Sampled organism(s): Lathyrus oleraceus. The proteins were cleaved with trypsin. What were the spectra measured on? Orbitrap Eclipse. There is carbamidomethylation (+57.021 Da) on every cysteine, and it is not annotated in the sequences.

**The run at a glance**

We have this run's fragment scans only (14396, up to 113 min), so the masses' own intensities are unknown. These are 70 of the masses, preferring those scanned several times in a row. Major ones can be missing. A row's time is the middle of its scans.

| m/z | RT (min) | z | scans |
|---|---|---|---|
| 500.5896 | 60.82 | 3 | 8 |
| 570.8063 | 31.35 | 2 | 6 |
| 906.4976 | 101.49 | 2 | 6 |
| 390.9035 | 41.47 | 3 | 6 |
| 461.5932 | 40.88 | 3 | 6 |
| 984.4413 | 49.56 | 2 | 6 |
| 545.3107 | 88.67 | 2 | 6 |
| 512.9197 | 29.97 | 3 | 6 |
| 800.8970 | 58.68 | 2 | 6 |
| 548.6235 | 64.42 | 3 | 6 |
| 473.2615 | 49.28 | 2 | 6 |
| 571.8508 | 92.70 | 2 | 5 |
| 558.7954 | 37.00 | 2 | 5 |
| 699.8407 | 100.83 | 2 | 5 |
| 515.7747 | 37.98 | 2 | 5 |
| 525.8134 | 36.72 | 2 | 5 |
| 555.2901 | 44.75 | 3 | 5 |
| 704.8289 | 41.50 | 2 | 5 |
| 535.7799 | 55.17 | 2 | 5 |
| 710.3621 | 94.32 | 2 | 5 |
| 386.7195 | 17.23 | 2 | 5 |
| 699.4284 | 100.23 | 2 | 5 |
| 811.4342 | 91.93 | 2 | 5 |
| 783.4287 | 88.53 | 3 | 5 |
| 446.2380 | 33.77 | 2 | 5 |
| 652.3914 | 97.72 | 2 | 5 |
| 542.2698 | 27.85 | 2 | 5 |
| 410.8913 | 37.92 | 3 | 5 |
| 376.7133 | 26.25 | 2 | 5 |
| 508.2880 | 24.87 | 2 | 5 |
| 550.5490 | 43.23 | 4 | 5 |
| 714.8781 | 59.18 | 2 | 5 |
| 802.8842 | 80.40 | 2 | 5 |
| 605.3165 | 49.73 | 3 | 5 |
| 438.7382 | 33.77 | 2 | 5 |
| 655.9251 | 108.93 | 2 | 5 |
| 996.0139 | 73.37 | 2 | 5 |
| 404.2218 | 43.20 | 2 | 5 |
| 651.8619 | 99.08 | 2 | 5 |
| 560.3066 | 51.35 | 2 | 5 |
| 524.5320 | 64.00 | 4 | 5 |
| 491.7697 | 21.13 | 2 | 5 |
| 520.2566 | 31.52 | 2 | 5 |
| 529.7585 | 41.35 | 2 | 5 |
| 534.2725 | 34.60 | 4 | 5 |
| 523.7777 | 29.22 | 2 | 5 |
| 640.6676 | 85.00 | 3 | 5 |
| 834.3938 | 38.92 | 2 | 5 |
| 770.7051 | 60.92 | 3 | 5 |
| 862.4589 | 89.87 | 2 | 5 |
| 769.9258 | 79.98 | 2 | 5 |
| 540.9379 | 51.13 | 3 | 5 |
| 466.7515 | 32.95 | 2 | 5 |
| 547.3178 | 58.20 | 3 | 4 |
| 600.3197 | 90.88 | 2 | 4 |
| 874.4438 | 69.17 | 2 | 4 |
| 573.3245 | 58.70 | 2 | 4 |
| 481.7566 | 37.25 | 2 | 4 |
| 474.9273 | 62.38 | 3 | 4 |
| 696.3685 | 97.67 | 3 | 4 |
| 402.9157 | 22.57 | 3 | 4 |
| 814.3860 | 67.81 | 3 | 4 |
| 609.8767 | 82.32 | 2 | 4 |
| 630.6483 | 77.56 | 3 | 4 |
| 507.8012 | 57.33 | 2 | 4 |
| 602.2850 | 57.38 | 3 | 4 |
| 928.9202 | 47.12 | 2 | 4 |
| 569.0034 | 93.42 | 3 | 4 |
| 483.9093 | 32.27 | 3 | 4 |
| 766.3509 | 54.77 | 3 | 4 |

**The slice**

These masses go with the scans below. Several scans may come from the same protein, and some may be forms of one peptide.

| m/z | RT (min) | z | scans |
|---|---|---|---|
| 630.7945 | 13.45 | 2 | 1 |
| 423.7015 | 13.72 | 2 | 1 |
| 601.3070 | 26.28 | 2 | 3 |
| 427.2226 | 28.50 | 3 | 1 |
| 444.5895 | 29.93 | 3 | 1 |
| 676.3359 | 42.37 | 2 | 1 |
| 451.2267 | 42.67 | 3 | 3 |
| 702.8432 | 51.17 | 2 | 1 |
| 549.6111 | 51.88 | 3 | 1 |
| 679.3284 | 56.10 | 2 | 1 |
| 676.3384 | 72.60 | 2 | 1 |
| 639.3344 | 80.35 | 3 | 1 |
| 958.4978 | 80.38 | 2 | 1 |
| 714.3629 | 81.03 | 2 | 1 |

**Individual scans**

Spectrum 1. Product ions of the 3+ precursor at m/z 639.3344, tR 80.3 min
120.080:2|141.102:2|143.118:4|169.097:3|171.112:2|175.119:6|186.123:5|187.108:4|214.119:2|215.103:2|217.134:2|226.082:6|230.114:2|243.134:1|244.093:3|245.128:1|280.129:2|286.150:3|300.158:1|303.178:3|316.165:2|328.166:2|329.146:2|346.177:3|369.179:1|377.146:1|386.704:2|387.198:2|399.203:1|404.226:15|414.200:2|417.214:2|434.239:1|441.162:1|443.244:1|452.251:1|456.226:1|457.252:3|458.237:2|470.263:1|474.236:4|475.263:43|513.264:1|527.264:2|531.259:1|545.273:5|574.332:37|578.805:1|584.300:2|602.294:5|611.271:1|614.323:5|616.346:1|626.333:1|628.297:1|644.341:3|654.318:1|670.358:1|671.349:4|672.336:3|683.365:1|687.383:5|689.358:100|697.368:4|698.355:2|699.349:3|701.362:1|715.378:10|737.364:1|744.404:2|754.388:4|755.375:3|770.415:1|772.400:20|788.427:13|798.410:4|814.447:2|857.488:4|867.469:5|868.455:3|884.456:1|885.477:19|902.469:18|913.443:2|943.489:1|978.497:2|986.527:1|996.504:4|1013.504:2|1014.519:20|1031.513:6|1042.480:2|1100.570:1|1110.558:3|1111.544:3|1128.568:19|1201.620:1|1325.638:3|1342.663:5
Matched peaks: [(175.119, "y1 +R"), (303.178, "y2 +Q"), (404.226, "y3 +T"), (475.263, "y4 +A"), (574.332, "y5 +V"), (689.358, "y6 +D"), (788.427, "y7 +V"), (902.469, "y8 +N"), (1031.513, "y9 +E"), (1201.620, "y11 +GL"), (169.097, "b2 +AP"), (316.165, "b3 +F"), (417.214, "b4 +T"), (545.273, "b5 +Q"), (602.294, "b6 +G"), (715.378, "b7 +L"), (772.400, "b8 +G"), (885.477, "b9 +L"), (1014.519, "b10 +E"), (1128.568, "b11 +N"), (1342.663, "b13 +VD"), (286.150, "y2-NH3"), (387.198, "y3-NH3"), (457.252, "y4-H2O"), (458.237, "y4-NH3"), (671.349, "y6-H2O"), (672.336, "y6-NH3"), (770.415, "y7-H2O"), (884.456, "y8-H2O"), (1013.504, "y9-H2O"), (399.203, "b4-H2O"), (527.264, "b5-H2O"), (697.368, "b7-H2O"), (698.355, "b7-NH3"), (754.388, "b8-H2O"), (755.375, "b8-NH3"), (867.469, "b9-H2O"), (868.455, "b9-NH3"), (1110.558, "b11-H2O"), (1111.544, "b11-NH3"), (1325.638, "b13-NH3"), (141.102, "a2"), (687.383, "a7"), (744.404, "a8"), (857.488, "a9"), (986.527, "a10"), (1100.570, "a11"), (143.118, "internal GL-CO"), (171.112, "internal GL"), (186.123, "internal NV-CO"), (187.108, "internal VD-CO"), (214.119, "internal NV"), (215.103, "internal VD"), (217.134, "internal PF-CO"), (226.082, "internal EN-H2O"), (230.114, "internal TQ"), (243.134, "internal LE"), (244.093, "internal EN"), (245.128, "internal PF"), (300.158, "internal GLE"), (328.166, "internal PFT-H2O"), (329.146, "internal NVD"), (346.177, "internal PFT"), (414.200, "internal GLEN"), (474.236, "internal PFTQ"), (531.259, "internal PFTQG"), (644.341, "internal PFTQGL"), (120.080, "imm(F)")]
Candidate: APFTQGLGLENVDVATQR
Confidence: confident, 99%
Source protein: dihydrolipoyl dehydrogenase (KIW84_040884, A0A9D4X8H0)

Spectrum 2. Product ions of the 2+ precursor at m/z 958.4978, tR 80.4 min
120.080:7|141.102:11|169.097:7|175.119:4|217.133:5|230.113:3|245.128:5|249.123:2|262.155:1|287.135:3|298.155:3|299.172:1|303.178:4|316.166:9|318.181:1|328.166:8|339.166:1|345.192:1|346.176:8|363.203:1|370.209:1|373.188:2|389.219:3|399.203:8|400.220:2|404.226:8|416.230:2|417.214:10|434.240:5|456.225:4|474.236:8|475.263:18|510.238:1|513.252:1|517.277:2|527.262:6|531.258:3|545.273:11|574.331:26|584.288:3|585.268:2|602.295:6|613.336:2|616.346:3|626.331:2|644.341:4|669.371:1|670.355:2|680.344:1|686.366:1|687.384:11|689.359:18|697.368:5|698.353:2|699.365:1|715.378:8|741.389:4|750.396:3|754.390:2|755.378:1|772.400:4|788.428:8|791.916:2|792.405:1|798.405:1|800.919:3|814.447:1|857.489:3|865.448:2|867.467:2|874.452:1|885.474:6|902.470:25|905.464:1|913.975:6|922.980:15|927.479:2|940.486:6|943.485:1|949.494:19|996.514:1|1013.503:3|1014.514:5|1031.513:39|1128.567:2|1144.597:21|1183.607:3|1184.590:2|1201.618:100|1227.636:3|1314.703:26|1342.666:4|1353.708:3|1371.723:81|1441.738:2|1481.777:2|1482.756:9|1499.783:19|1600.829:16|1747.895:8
Same neutral mass as scan 1, at another charge and at about the same time. The peaks in common include that scan's y3, y4, y5, y6, y7, y8, y9 and y11.
Matched peaks: [(175.119, "y1 +R"), (303.178, "y2 +Q"), (404.226, "y3 +T"), (475.263, "y4 +A"), (574.331, "y5 +V"), (689.359, "y6 +D"), (788.428, "y7 +V"), (902.470, "y8 +N"), (1031.513, "y9 +E"), (1144.597, "y10 +L"), (1201.618, "y11 +G"), (1314.703, "y12 +L"), (1371.723, "y13 +G"), (686.366, "y13²⁺"), (1499.783, "y14 +Q"), (750.396, "y14²⁺"), (1600.829, "y15 +T"), (800.919, "y15²⁺"), (1747.895, "y16 +F"), (874.452, "y16²⁺"), (922.980, "y17²⁺ +P"), (169.097, "b2 +AP"), (316.166, "b3 +F"), (417.214, "b4 +T"), (545.273, "b5 +Q"), (602.295, "b6 +G"), (715.378, "b7 +L"), (772.400, "b8 +G"), (1128.567, "b11 +LEN"), (1227.636, "b12 +V"), (1342.666, "b13 +D"), (1441.738, "b14 +V"), (1013.503, "y9-H2O"), (1183.607, "y11-H2O"), (1184.590, "y11-NH3"), (1353.708, "y13-H2O"), (1481.777, "y14-H2O"), (1482.756, "y14-NH3"), (741.389, "y14-H2O²⁺"), (791.916, "y15-H2O²⁺"), (792.405, "y15-NH3²⁺"), (865.448, "y16-H2O²⁺"), (913.975, "y17-H2O²⁺"), (298.155, "b3-H2O"), (399.203, "b4-H2O"), (527.262, "b5-H2O"), (584.288, "b6-H2O"), (585.268, "b6-NH3"), (697.368, "b7-H2O"), (698.353, "b7-NH3"), (754.390, "b8-H2O"), (755.378, "b8-NH3"), (867.467, "b9-H2O"), (996.514, "b10-H2O"), (141.102, "a2"), (389.219, "a4"), (517.277, "a5"), (687.384, "a7"), (949.494, "precursor-H2O²⁺"), (217.133, "internal PF-CO"), (230.113, "internal TQ"), (245.128, "internal PF"), (249.123, "internal FT"), (287.135, "internal TQG"), (299.172, "internal QGL"), (328.166, "internal PFT-H2O"), (346.176, "internal PFT"), (400.220, "internal TQGL"), (474.236, "internal PFTQ"), (531.258, "internal PFTQG"), (644.341, "internal PFTQGL"), (120.080, "imm(F)")]
Candidate: APFTQGLGLENVDVATQR
Confidence: confident, 99%
Source protein: dihydrolipoyl dehydrogenase (KIW84_040884, A0A9D4X8H0)

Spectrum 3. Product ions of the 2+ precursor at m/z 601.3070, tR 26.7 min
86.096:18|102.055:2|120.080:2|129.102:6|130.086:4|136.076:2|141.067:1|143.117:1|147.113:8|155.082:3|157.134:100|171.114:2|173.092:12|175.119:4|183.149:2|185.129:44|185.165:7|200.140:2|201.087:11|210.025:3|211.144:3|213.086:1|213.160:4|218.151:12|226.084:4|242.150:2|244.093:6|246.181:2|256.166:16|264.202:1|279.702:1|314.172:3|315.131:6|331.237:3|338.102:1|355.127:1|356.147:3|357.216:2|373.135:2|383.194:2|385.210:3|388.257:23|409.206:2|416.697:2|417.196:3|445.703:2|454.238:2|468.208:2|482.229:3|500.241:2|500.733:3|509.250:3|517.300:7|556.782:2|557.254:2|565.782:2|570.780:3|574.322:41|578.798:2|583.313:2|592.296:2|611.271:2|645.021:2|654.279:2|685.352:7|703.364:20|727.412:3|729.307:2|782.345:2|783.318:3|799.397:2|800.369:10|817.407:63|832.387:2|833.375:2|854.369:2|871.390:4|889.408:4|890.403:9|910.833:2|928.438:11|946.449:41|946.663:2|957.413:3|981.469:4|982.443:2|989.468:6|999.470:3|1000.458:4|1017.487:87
Matched peaks: [(147.113, "y1 +K"), (218.151, "y2 +A"), (331.237, "y3 +L"), (388.257, "y4 +G"), (517.300, "y5 +E"), (574.322, "y6 +G"), (703.364, "y7 +E"), (817.407, "y8 +N"), (409.206, "y8²⁺"), (946.449, "y9 +E"), (1017.487, "y10 +A"), (509.250, "y10²⁺"), (185.129, "b2 +AL"), (256.166, "b3 +A"), (385.210, "b4 +E"), (871.390, "b9"), (129.102, "y1-H2O"), (130.086, "y1-NH3"), (200.140, "y2-H2O"), (685.352, "y7-H2O"), (799.397, "y8-H2O"), (928.438, "y9-H2O"), (999.470, "y10-H2O"), (1000.458, "y10-NH3"), (500.241, "y10-H2O²⁺"), (500.733, "y10-NH3²⁺"), (556.782, "y11-H2O²⁺"), (482.229, "b5-NH3"), (611.271, "b6-NH3"), (157.134, "a2"), (357.216, "a4"), (592.296, "precursor-H2O²⁺"), (143.117, "internal GL-CO"), (171.114, "internal GL"), (173.092, "internal AE-CO"), (201.087, "internal AE"), (226.084, "internal EN-H2O"), (242.150, "internal GLA"), (244.093, "internal EN"), (314.172, "internal LAE"), (315.131, "internal AEN"), (355.127, "internal ENE-H2O"), (373.135, "internal ENE"), (86.096, "imm(L/I)"), (102.055, "imm(E)")]
Candidate: ALAENEGEGLAK
Confidence: confident, 99%
Source protein: dihydrolipoyl dehydrogenase (KIW84_040884, A0A9D4X8H0)

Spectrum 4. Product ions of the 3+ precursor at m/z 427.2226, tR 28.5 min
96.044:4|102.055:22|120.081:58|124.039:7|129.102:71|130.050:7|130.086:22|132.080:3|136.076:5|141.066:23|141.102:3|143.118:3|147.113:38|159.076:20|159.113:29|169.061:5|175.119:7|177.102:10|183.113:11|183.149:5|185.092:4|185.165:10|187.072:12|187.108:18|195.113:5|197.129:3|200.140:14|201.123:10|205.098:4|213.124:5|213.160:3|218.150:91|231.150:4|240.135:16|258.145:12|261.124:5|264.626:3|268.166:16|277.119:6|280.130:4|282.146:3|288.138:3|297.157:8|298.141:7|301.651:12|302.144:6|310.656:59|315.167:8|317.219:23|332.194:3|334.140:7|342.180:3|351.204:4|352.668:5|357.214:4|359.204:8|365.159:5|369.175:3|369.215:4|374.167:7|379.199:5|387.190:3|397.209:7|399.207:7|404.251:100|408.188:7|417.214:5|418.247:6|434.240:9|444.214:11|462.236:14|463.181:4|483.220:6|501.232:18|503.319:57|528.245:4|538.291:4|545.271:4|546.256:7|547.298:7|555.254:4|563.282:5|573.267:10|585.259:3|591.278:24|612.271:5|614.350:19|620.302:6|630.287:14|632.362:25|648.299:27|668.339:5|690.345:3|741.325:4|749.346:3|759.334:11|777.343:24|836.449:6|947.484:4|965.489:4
Matched peaks: [(147.113, "y1 +K"), (218.150, "y2 +A"), (317.219, "y3 +V"), (159.113, "y3²⁺"), (404.251, "y4 +S"), (503.319, "y5 +V"), (632.362, "y6 +E"), (836.449, "y8 +GF"), (965.489, "y9 +E"), (547.298, "y10²⁺ +K"), (187.072, "b2 +GE"), (315.167, "b3 +K"), (501.232, "b5 +EG"), (648.299, "b6 +F"), (777.343, "b7 +E"), (129.102, "y1-H2O"), (130.086, "y1-NH3"), (200.140, "y2-H2O"), (201.123, "y2-NH3"), (614.350, "y6-H2O"), (947.484, "y9-H2O"), (538.291, "y10-H2O²⁺"), (169.061, "b2-H2O"), (297.157, "b3-H2O"), (298.141, "b3-NH3"), (483.220, "b5-H2O"), (630.287, "b6-H2O"), (759.334, "b7-H2O"), (159.076, "a2"), (620.302, "a6"), (749.346, "a7"), (177.102, "internal GF-CO"), (187.108, "internal VS"), (205.098, "internal GF"), (240.135, "internal EK-H2O"), (258.145, "internal EK"), (277.119, "internal FE"), (334.140, "internal EGF"), (357.214, "internal VSVA"), (369.175, "internal EKE-H2O"), (387.190, "internal EKE"), (462.236, "internal KEGF"), (463.181, "internal EGFE"), (102.055, "imm(E)"), (120.081, "imm(F)")]
Candidate: GEKEGFEVSVAK
Confidence: confident, 99%
Source protein: dihydrolipoyl dehydrogenase (KIW84_040884, A0A9D4X8H0)

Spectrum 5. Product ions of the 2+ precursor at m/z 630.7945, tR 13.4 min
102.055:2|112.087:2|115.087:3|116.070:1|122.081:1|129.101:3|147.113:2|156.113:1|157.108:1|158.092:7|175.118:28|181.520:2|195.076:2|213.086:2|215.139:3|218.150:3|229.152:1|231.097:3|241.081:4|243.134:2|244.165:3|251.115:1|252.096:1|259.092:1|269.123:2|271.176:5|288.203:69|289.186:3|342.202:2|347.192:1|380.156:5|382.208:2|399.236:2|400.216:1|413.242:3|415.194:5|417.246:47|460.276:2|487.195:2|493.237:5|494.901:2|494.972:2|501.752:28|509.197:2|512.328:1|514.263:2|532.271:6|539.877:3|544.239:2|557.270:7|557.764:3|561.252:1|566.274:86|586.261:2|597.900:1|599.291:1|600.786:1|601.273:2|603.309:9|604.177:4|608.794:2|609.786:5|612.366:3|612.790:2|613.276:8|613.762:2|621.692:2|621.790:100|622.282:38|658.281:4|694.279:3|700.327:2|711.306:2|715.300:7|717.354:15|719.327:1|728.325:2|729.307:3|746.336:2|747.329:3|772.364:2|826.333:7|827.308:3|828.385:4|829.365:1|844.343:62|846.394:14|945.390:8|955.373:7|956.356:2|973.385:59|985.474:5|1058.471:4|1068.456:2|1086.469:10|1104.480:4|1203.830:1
Matched peaks: [(175.118, "y1 +R"), (288.203, "y2 +L"), (417.246, "y3 +E"), (532.271, "y4 +D"), (603.309, "y5 +A"), (717.354, "y6 +N"), (846.394, "y7 +E"), (501.752, "y8²⁺ +R"), (566.274, "y9²⁺ +E"), (259.092, "b2 +EE"), (415.194, "b3 +R"), (544.239, "b4 +E"), (658.281, "b5 +N"), (844.343, "b7 +AD"), (973.385, "b8 +E"), (487.195, "b8²⁺"), (1086.469, "b9 +L"), (157.108, "y1-H2O"), (158.092, "y1-NH3"), (271.176, "y2-NH3"), (399.236, "y3-H2O"), (400.216, "y3-NH3"), (514.263, "y4-H2O"), (700.327, "y6-NH3"), (828.385, "y7-H2O"), (829.365, "y7-NH3"), (985.474, "y8-NH3"), (493.237, "y8-NH3²⁺"), (557.270, "y9-H2O²⁺"), (557.764, "y9-NH3²⁺"), (241.081, "b2-H2O"), (711.306, "b6-H2O"), (826.333, "b7-H2O"), (827.308, "b7-NH3"), (955.373, "b8-H2O"), (956.356, "b8-NH3"), (1068.456, "b9-H2O"), (102.055, "a1"), (231.097, "a2"), (945.390, "a8"), (1058.471, "a9"), (621.790, "precursor-H2O²⁺"), (622.282, "precursor-NH3²⁺"), (215.139, "internal EL-CO"), (243.134, "internal EL"), (112.087, "imm(R-NH3)")]
Candidate: EERENADELR
Confidence: confident, 99%
Source protein: Ubiquitin thioesterase OTU (KIW84_076762, A0A9D5A1K7)

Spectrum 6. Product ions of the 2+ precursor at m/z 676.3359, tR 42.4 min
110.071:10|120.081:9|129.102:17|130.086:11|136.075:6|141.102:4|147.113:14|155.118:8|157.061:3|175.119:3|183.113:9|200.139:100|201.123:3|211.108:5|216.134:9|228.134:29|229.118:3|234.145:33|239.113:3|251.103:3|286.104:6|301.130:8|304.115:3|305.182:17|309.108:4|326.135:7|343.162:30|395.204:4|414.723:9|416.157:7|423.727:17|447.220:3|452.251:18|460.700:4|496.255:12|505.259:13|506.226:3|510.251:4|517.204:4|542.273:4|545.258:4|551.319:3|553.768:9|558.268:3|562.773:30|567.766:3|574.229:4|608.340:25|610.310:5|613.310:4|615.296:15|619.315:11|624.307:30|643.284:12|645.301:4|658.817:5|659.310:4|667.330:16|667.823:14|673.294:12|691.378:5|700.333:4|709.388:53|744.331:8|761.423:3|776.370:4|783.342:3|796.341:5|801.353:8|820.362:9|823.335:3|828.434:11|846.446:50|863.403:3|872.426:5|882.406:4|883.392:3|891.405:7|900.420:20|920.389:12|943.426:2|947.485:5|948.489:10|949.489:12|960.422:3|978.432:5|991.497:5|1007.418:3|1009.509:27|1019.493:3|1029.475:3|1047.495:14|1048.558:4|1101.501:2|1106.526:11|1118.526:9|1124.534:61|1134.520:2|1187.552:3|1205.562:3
Matched peaks: [(147.113, "y1 +K"), (234.145, "y2 +S"), (305.182, "y3 +A"), (452.251, "y4 +F"), (551.319, "y5 +V"), (608.340, "y6 +G"), (709.388, "y7 +T"), (846.446, "y8 +H"), (423.727, "y8²⁺"), (1009.509, "y9 +Y"), (505.259, "y9²⁺"), (1124.534, "y10 +D"), (562.773, "y10²⁺"), (619.315, "y11²⁺ +I"), (228.134, "b2 +NI"), (343.162, "b3 +D"), (506.226, "b4 +Y"), (643.284, "b5 +H"), (744.331, "b6 +T"), (801.353, "b7 +G"), (900.420, "b8 +V"), (1047.495, "b9 +F"), (1118.526, "b10 +A"), (1205.562, "b11 +S"), (129.102, "y1-H2O"), (130.086, "y1-NH3"), (216.134, "y2-H2O"), (691.378, "y7-H2O"), (828.434, "y8-H2O"), (414.723, "y8-H2O²⁺"), (991.497, "y9-H2O"), (496.255, "y9-H2O²⁺"), (1106.526, "y10-H2O"), (553.768, "y10-H2O²⁺"), (610.310, "y11-H2O²⁺"), (211.108, "b2-NH3"), (326.135, "b3-NH3"), (783.342, "b7-H2O"), (882.406, "b8-H2O"), (883.392, "b8-NH3"), (1029.475, "b9-H2O"), (1101.501, "b10-NH3"), (1187.552, "b11-H2O"), (200.139, "a2"), (872.426, "a8"), (1019.493, "a9"), (667.330, "precursor-H2O²⁺"), (667.823, "precursor-NH3²⁺"), (201.123, "internal ID-CO"), (229.118, "internal ID"), (239.113, "internal HT"), (301.130, "internal YH"), (395.204, "internal HTGV"), (416.157, "internal DYH"), (517.204, "internal DYHT"), (110.071, "imm(H)"), (120.081, "imm(F)"), (136.075, "imm(Y)")]
Candidate: NIDYHTGVFASK
Confidence: confident, 99%
Source protein: dihydrolipoyl dehydrogenase (KIW84_040884, A0A9D4X8H0)

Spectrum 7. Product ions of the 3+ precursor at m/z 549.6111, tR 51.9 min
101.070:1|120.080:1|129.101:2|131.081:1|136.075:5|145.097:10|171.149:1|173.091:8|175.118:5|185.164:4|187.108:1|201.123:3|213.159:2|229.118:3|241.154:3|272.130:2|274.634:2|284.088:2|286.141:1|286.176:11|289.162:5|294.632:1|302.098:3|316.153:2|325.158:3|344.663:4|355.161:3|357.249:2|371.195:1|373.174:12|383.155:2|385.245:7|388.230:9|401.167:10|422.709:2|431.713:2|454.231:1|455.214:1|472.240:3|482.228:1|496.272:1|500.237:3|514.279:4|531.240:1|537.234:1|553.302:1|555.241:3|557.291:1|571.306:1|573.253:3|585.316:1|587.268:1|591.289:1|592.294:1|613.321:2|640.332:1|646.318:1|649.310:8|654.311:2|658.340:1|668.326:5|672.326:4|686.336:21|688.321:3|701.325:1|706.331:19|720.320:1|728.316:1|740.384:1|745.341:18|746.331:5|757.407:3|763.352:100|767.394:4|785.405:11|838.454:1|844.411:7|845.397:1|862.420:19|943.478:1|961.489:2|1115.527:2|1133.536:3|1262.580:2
Matched peaks: [(175.118, "y1 +R"), (289.162, "y2 +N"), (388.230, "y3 +V"), (274.634, "y4²⁺ +C"), (649.310, "y5 +T"), (325.158, "y5²⁺"), (706.331, "y6 +G"), (763.352, "y7 +G"), (862.420, "y8 +V"), (431.713, "y8²⁺"), (961.489, "y9 +V"), (1133.536, "y11 +GD"), (1262.580, "y12 +E"), (173.091, "b2 +TA"), (286.176, "b3 +I"), (385.245, "b4 +V"), (571.306, "b6 +EG"), (686.336, "b7 +D"), (785.405, "b8 +V"), (531.240, "y4-NH3"), (316.153, "y5-H2O²⁺"), (688.321, "y6-H2O"), (344.663, "y6-H2O²⁺"), (745.341, "y7-H2O"), (746.331, "y7-NH3"), (373.174, "y7-H2O²⁺"), (844.411, "y8-H2O"), (845.397, "y8-NH3"), (422.709, "y8-H2O²⁺"), (943.478, "y9-H2O"), (472.240, "y9-H2O²⁺"), (1115.527, "y11-H2O"), (672.326, "y13-H2O²⁺"), (496.272, "b5-H2O"), (553.302, "b6-H2O"), (668.326, "b7-H2O"), (767.394, "b8-H2O"), (145.097, "a2"), (357.249, "a4"), (658.340, "a7"), (757.407, "a8"), (185.164, "internal IV-CO"), (201.123, "internal VE-CO"), (213.159, "internal IV"), (229.118, "internal VE"), (284.088, "internal EGD-H2O"), (286.141, "internal VEG"), (302.098, "internal EGD"), (371.195, "internal GDVV"), (401.167, "internal VEGD")]
Candidate: TAIVEGDVVGGTCVNR
Confidence: confident, 99%
Source protein: dihydrolipoyl dehydrogenase (KIW84_040884, A0A9D4X8H0)

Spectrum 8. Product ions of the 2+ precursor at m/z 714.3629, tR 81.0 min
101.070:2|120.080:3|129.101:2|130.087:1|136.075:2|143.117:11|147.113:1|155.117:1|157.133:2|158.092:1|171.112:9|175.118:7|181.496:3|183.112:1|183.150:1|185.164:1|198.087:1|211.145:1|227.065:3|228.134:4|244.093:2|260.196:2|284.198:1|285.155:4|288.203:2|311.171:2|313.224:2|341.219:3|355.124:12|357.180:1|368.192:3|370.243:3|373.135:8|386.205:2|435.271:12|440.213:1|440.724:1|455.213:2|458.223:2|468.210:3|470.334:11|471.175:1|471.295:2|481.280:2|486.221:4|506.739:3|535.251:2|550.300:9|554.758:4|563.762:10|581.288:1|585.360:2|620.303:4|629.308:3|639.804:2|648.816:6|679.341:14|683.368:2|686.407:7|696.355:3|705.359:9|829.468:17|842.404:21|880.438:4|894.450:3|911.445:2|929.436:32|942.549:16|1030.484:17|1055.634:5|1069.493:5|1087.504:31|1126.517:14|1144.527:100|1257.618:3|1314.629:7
Matched peaks: [(175.118, "y1 +R"), (288.203, "y2 +I"), (435.271, "y3 +F"), (550.300, "y4 +D"), (679.341, "y5 +E"), (842.404, "y6 +Y"), (929.436, "y7 +S"), (1030.484, "y8 +T"), (1087.504, "y9 +G"), (1144.527, "y10 +G"), (1257.618, "y11 +I"), (629.308, "y11²⁺"), (1314.629, "y12 +G"), (171.112, "b2 +LG"), (284.198, "b3 +I"), (341.219, "b4 +G"), (158.092, "y1-NH3"), (506.739, "y8-H2O²⁺"), (1069.493, "y9-H2O"), (535.251, "y9-H2O²⁺"), (1126.517, "y10-H2O"), (563.762, "y10-H2O²⁺"), (620.303, "y11-H2O²⁺"), (648.816, "y12-H2O²⁺"), (481.280, "b6-H2O"), (143.117, "a2"), (313.224, "a4"), (705.359, "precursor-H2O²⁺"), (228.134, "internal GIG"), (285.155, "internal GIGG"), (120.080, "imm(F)"), (136.075, "imm(Y)")]
Candidate: LGIGGTSYEDFIR
Confidence: confident, 99%
Source protein: Uncharacterized protein (KIW84_062253, A0A9D4W6E0)

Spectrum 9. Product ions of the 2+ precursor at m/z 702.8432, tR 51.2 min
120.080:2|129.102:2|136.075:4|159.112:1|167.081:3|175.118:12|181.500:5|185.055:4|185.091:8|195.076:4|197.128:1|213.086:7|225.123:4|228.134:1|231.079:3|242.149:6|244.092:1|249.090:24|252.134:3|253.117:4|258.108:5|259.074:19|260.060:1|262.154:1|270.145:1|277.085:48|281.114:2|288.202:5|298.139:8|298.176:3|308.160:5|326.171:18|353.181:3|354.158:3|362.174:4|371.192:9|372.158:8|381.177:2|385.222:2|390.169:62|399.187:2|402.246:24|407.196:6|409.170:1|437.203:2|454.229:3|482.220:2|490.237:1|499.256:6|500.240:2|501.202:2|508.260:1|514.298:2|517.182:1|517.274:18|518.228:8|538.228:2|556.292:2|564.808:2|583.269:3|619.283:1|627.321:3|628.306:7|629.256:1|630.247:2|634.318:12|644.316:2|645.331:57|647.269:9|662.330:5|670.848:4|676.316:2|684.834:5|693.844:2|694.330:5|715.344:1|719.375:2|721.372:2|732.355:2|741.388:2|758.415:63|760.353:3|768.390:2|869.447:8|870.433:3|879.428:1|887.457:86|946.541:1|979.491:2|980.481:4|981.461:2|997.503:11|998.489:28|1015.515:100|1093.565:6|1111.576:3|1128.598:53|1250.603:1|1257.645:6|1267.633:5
Matched peaks: [(175.118, "y1 +R"), (288.202, "y2 +I"), (402.246, "y3 +N"), (517.274, "y4 +D"), (645.331, "y5 +Q"), (758.415, "y6 +I"), (887.457, "y7 +E"), (1015.515, "y8 +Q"), (508.260, "y8²⁺"), (1128.598, "y9 +L"), (564.808, "y9²⁺"), (1257.645, "y10 +E"), (277.085, "b2 +M(ox)E"), (390.169, "b3 +L"), (518.228, "b4 +Q"), (647.269, "b5 +E"), (760.353, "b6 +I"), (385.222, "y3-NH3"), (499.256, "y4-H2O"), (500.240, "y4-NH3"), (627.321, "y5-H2O"), (628.306, "y5-NH3"), (741.388, "y6-NH3"), (869.447, "y7-H2O"), (870.433, "y7-NH3"), (997.503, "y8-H2O"), (998.489, "y8-NH3"), (1111.576, "y9-NH3"), (556.292, "y9-NH3²⁺"), (213.086, "b2-CH4SO"), (259.074, "b2-H2O"), (326.171, "b3-CH4SO"), (372.158, "b3-H2O"), (454.229, "b4-CH4SO"), (501.202, "b4-NH3"), (583.269, "b5-CH4SO"), (629.256, "b5-H2O"), (630.247, "b5-NH3"), (249.090, "a2"), (362.174, "a3"), (732.355, "a6"), (694.330, "precursor-NH3²⁺"), (228.134, "internal NI"), (242.149, "internal LQ"), (244.092, "internal QD"), (258.108, "internal QE"), (353.181, "internal ELQ-H2O"), (371.192, "internal ELQ")]
Candidate: M(ox)ELQEIQDNIR
Confidence: confident, 99%
Source protein: a variant or close relative of Uncharacterized protein (KIW84_062253, A0A9D4W6E0)

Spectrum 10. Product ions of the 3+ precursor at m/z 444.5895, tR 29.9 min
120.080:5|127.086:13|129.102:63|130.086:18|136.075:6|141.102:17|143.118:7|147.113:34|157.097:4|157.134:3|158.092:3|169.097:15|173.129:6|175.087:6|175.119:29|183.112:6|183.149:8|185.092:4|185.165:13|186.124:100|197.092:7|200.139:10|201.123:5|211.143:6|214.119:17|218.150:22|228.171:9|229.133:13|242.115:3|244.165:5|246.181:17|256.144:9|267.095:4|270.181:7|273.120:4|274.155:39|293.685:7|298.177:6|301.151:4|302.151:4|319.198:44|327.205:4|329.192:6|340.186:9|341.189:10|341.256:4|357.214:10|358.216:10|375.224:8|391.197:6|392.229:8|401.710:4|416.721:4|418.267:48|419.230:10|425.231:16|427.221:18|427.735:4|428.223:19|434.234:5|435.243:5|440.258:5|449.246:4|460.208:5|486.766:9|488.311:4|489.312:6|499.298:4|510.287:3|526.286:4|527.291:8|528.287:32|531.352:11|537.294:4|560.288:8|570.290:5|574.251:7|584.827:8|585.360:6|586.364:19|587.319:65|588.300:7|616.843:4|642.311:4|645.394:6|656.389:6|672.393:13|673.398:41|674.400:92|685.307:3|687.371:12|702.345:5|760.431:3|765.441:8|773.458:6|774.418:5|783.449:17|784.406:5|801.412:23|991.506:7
Matched peaks: [(147.113, "y1 +K"), (218.150, "y2 +A"), (319.198, "y3 +T"), (418.267, "y4 +V"), (531.352, "y5 +I"), (645.394, "y6 +N"), (760.431, "y7 +D"), (991.506, "y10 +GSS"), (616.843, "y12²⁺ +KI"), (228.171, "b2 +VK"), (341.256, "b3 +I"), (687.371, "b7"), (801.412, "b8 +N"), (129.102, "y1-H2O"), (130.086, "y1-NH3"), (200.139, "y2-H2O"), (201.123, "y2-NH3"), (211.143, "b2-NH3"), (327.205, "internal NIV")]
Candidate: VKIGSSDNIVTAK
Confidence: confident, 99%
Source protein: dihydrolipoyl dehydrogenase (KIW84_040884, A0A9D4X8H0)
Likely co-fragmented peptide: NVSPIEVK (2+), giving b2 214.119, y2 246.181, b3 301.151, y3 375.224, y4 488.311, y5 585.360, y6 672.393

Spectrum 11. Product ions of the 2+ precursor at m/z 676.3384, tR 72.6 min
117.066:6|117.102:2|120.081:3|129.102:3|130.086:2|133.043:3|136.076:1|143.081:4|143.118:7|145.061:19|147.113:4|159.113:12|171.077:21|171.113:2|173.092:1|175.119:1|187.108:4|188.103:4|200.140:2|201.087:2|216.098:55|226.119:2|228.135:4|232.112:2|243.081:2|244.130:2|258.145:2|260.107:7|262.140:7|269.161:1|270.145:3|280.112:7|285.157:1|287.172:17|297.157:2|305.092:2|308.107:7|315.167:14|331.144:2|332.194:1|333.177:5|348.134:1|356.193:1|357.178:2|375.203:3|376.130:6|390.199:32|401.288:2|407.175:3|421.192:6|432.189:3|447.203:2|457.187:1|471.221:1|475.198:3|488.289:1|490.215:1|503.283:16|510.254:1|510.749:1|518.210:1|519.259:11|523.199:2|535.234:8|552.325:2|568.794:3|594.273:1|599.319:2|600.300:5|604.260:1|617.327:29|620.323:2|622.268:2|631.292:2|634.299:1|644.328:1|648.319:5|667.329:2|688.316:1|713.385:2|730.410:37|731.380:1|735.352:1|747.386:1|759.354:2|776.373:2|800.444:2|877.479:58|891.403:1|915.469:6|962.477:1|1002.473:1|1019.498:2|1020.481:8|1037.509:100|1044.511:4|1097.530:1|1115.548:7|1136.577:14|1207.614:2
Matched peaks: [(147.113, "y1 +K"), (262.140, "y2 +D"), (333.177, "y3 +A"), (390.199, "y4 +G"), (503.283, "y5 +I"), (617.327, "y6 +N"), (730.410, "y7 +L"), (877.479, "y8 +F"), (1037.509, "y9 +C"), (519.259, "y9²⁺"), (1136.577, "y10 +V"), (568.794, "y10²⁺"), (1207.614, "y11 +A"), (145.061, "b2 +SG"), (216.098, "b3 +A"), (315.167, "b4 +V"), (475.198, "b5 +C"), (622.268, "b6 +F"), (735.352, "b7 +L"), (962.477, "b9 +NI"), (1019.498, "b10 +G"), (129.102, "y1-H2O"), (130.086, "y1-NH3"), (244.130, "y2-H2O"), (599.319, "y6-H2O"), (600.300, "y6-NH3"), (713.385, "y7-NH3"), (1020.481, "y9-NH3"), (510.254, "y9-H2O²⁺"), (510.749, "y9-NH3²⁺"), (297.157, "b4-H2O"), (457.187, "b5-H2O"), (604.260, "b6-H2O"), (1002.473, "b10-NH3"), (117.066, "a2"), (188.103, "a3"), (287.172, "a4"), (447.203, "a5"), (594.273, "a6"), (667.329, "precursor-H2O²⁺"), (143.118, "internal AV-CO"), (171.113, "internal AV"), (200.140, "internal LN-CO"), (228.135, "internal LN"), (232.112, "internal VC-CO"), (260.107, "internal VC"), (280.112, "internal CF-CO"), (285.157, "internal NIG"), (308.107, "internal CF"), (331.144, "internal AVC"), (356.193, "internal NIGA"), (357.178, "internal IGAD"), (375.203, "internal FLN"), (407.175, "internal VCF"), (421.192, "internal CFL"), (488.289, "internal FLNI"), (535.234, "internal CFLN"), (120.081, "imm(F)"), (133.043, "imm(C(cam))")]
Candidate: SGAVCFLNIGADK
Confidence: confident, 99%
Source protein: Protein clt2 (KIW84_051629, A0A9D5ADW5)

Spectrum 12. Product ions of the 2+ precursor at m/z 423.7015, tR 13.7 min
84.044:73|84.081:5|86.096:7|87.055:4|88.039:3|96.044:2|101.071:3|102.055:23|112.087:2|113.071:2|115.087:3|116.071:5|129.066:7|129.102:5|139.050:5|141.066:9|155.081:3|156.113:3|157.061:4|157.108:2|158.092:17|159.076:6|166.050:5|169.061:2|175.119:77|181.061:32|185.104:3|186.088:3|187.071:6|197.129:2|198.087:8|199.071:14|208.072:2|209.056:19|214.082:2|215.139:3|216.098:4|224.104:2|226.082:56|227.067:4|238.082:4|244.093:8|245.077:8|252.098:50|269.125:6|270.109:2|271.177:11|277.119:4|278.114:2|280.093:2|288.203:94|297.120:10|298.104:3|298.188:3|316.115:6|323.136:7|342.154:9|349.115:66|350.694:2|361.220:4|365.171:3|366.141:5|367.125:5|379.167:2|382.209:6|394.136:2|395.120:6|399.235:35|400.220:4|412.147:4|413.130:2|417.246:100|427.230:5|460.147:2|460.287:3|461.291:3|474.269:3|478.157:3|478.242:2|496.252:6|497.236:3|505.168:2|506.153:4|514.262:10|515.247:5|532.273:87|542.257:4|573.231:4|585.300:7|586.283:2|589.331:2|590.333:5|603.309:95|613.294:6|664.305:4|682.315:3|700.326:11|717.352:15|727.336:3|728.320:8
Against scan 5, the neutral mass is about 414.19 Da lighter. Recurring here: that scan's y1, y2, y3, y4, y5 and y6. Moved by the same mass: scan 5's b5 to 244.093 (b2 here).
Matched peaks: [(175.119, "y1 +R"), (288.203, "y2 +L"), (417.246, "y3 +E"), (532.273, "y4 +D"), (603.309, "y5 +A"), (717.352, "y6 +N"), (244.093, "b2 +EN"), (157.108, "y1-H2O"), (158.092, "y1-NH3"), (271.177, "y2-NH3"), (399.235, "y3-H2O"), (400.220, "y3-NH3"), (514.262, "y4-H2O"), (515.247, "y4-NH3"), (585.300, "y5-H2O"), (586.283, "y5-NH3"), (700.326, "y6-NH3"), (226.082, "b2-H2O"), (227.067, "b2-NH3"), (297.120, "b3-H2O"), (298.104, "b3-NH3"), (412.147, "b4-H2O"), (413.130, "b4-NH3"), (102.055, "a1"), (216.098, "a2"), (159.076, "internal AD-CO"), (186.088, "internal NA"), (187.071, "internal AD"), (245.077, "internal DE"), (316.115, "internal ADE"), (84.044, "imm(E-H2O)"), (86.096, "imm(L/I)"), (87.055, "imm(N)"), (88.039, "imm(D)"), (112.087, "imm(R-NH3)")]
Candidate: ENADELR
Confidence: confident, 99%
Source protein: Ubiquitin thioesterase OTU (KIW84_076762, A0A9D5A1K7)

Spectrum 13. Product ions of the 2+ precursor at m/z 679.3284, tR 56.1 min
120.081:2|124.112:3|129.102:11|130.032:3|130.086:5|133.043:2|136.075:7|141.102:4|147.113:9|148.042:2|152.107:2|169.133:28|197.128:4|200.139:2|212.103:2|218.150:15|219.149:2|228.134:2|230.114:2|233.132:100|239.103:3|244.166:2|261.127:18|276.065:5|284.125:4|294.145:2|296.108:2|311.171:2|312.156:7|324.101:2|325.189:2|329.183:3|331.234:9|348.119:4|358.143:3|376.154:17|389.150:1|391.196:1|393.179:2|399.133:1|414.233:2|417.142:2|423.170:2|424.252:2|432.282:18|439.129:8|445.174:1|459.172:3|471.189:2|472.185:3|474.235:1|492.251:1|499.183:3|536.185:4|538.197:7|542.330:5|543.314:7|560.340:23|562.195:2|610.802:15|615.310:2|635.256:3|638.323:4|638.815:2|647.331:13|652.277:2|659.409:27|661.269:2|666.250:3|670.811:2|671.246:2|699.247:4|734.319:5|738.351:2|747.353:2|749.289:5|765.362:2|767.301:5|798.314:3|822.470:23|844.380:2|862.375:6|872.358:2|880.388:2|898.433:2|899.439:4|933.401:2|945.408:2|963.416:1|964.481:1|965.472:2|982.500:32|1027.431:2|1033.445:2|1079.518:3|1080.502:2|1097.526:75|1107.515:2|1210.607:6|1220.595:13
Matched peaks: [(147.113, "y1 +K"), (218.150, "y2 +A"), (331.234, "y3 +L"), (432.282, "y4 +T"), (560.340, "y5 +Q"), (659.409, "y6 +V"), (822.470, "y7 +Y"), (982.500, "y8 +C"), (1097.526, "y9 +D"), (1210.607, "y10 +I"), (261.127, "b2 +M(ox)I"), (376.154, "b3 +D"), (536.185, "b4 +C"), (699.247, "b5 +Y"), (798.314, "b6 +V"), (1027.431, "b8 +QT"), (129.102, "y1-H2O"), (130.086, "y1-NH3"), (200.139, "y2-H2O"), (542.330, "y5-H2O"), (543.314, "y5-NH3"), (965.472, "y8-NH3"), (1079.518, "y9-H2O"), (1080.502, "y9-NH3"), (197.128, "b2-CH4SO"), (312.156, "b3-CH4SO"), (358.143, "b3-H2O"), (472.185, "b4-CH4SO"), (734.319, "b6-CH4SO"), (862.375, "b7-CH4SO"), (233.132, "a2"), (647.331, "precursor-CH4SO²⁺"), (670.811, "precursor-NH3²⁺"), (212.103, "internal QT-H2O"), (228.134, "internal VQ"), (230.114, "internal QT"), (276.065, "internal DC"), (296.108, "internal CY-CO"), (311.171, "internal VQT-H2O"), (324.101, "internal CY"), (329.183, "internal VQT"), (389.150, "internal IDC"), (391.196, "internal YVQ"), (414.233, "internal QTLA"), (423.170, "internal CYV"), (439.129, "internal DCY"), (538.197, "internal DCYV"), (133.043, "imm(C(cam))"), (136.075, "imm(Y)")]
Candidate: M(ox)IDCYVQTLAK
Confidence: confident, 99%
Source protein: Multiple organellar RNA editing factor 2 (KIW84_063336, A0A9D4WAX6)

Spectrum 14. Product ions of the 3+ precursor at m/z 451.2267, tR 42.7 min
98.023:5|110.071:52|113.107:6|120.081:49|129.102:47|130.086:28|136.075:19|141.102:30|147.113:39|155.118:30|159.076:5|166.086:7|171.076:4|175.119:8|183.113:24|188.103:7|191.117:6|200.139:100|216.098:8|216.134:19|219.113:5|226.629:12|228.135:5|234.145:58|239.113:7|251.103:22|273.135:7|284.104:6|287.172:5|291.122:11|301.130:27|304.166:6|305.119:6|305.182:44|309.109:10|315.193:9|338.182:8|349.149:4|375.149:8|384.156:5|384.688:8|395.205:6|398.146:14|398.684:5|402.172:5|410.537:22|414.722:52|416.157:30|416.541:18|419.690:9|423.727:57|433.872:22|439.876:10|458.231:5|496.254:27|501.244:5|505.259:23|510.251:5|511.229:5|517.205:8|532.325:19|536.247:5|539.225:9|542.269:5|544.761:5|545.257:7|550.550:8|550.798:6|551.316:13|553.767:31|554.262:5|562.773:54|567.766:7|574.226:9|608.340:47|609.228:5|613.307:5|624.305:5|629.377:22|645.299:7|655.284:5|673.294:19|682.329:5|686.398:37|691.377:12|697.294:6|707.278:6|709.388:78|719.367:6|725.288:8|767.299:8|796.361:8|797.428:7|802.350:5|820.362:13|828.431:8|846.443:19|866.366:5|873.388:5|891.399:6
Same neutral mass as scan 6, at another charge and at about the same time. Shared peaks include scan 6's y3, y5, y6, y7, y8, y8²⁺, y9²⁺ and y10²⁺.
Matched peaks: [(147.113, "y1 +K"), (234.145, "y2 +S"), (305.182, "y3 +A"), (226.629, "y4²⁺ +F"), (551.316, "y5 +V"), (608.340, "y6 +G"), (709.388, "y7 +T"), (846.443, "y8 +H"), (423.727, "y8²⁺"), (505.259, "y9²⁺ +Y"), (562.773, "y10²⁺ +D"), (228.135, "b2 +NI"), (129.102, "y1-H2O"), (130.086, "y1-NH3"), (216.134, "y2-H2O"), (287.172, "y3-H2O"), (691.377, "y7-H2O"), (828.431, "y8-H2O"), (414.722, "y8-H2O²⁺"), (496.254, "y9-H2O²⁺"), (553.767, "y10-H2O²⁺"), (554.262, "y10-NH3²⁺"), (200.139, "a2"), (159.076, "internal TG"), (191.117, "internal FA-CO"), (219.113, "internal FA"), (239.113, "internal HT"), (273.135, "internal YH-CO"), (301.130, "internal YH"), (304.166, "internal GVF"), (395.205, "internal HTGV"), (416.157, "internal DYH"), (517.205, "internal DYHT"), (110.071, "imm(H)"), (120.081, "imm(F)"), (136.075, "imm(Y)")]
Candidate: NIDYHTGVFASK
Confidence: confident, 99%
Source protein: dihydrolipoyl dehydrogenase (KIW84_040884, A0A9D4X8H0)

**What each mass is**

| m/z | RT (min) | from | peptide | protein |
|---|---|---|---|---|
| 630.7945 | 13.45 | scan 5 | EERENADELR | Ubiquitin thioesterase OTU (A0A9D5A1K7) |
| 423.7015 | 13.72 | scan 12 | ENADELR | Ubiquitin thioesterase OTU (A0A9D5A1K7) |
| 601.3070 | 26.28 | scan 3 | ALAENEGEGLAK | dihydrolipoyl dehydrogenase (A0A9D4X8H0) |
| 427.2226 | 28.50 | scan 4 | GEKEGFEVSVAK | dihydrolipoyl dehydrogenase (A0A9D4X8H0) |
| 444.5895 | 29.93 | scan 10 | VKIGSSDNIVTAK | dihydrolipoyl dehydrogenase (A0A9D4X8H0) |
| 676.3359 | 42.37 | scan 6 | NIDYHTGVFASK | dihydrolipoyl dehydrogenase (A0A9D4X8H0) |
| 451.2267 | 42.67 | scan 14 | NIDYHTGVFASK | dihydrolipoyl dehydrogenase (A0A9D4X8H0) |
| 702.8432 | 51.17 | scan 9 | M(ox)ELQEIQDNIR | a variant or close relative of Uncharacterized protein (A0A9D4W6E0) |
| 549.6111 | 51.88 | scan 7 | TAIVEGDVVGGTCVNR | dihydrolipoyl dehydrogenase (A0A9D4X8H0) |
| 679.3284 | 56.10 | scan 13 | M(ox)IDCYVQTLAK | Multiple organellar RNA editing factor 2 (A0A9D4WAX6) |
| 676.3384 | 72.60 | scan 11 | SGAVCFLNIGADK | Protein clt2 (A0A9D5ADW5) |
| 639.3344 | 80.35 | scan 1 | APFTQGLGLENVDVATQR | dihydrolipoyl dehydrogenase (A0A9D4X8H0) |
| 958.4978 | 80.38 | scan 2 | APFTQGLGLENVDVATQR | dihydrolipoyl dehydrogenase (A0A9D4X8H0) |
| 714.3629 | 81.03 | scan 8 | LGIGGTSYEDFIR | Uncharacterized protein (A0A9D4W6E0) |

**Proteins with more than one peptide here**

- Scans 1, 2, 3, 4, 6, 7, 10 and 14: 6 peptides of dihydrolipoyl dehydrogenase (KIW84_040884, A0A9D4X8H0). These scans cover residues 108-123, 203-215, 307-318, 356-373, 458-469 and 478-489 of its 566 residues.
- Scans 5 and 12: 2 peptides of Ubiquitin thioesterase OTU (KIW84_076762, A0A9D5A1K7). These scans cover residues 106-115 of its 226 residues.
- Scans 8 and 9: 2 peptides of Uncharacterized protein (KIW84_062253, A0A9D4W6E0) or of its close relatives.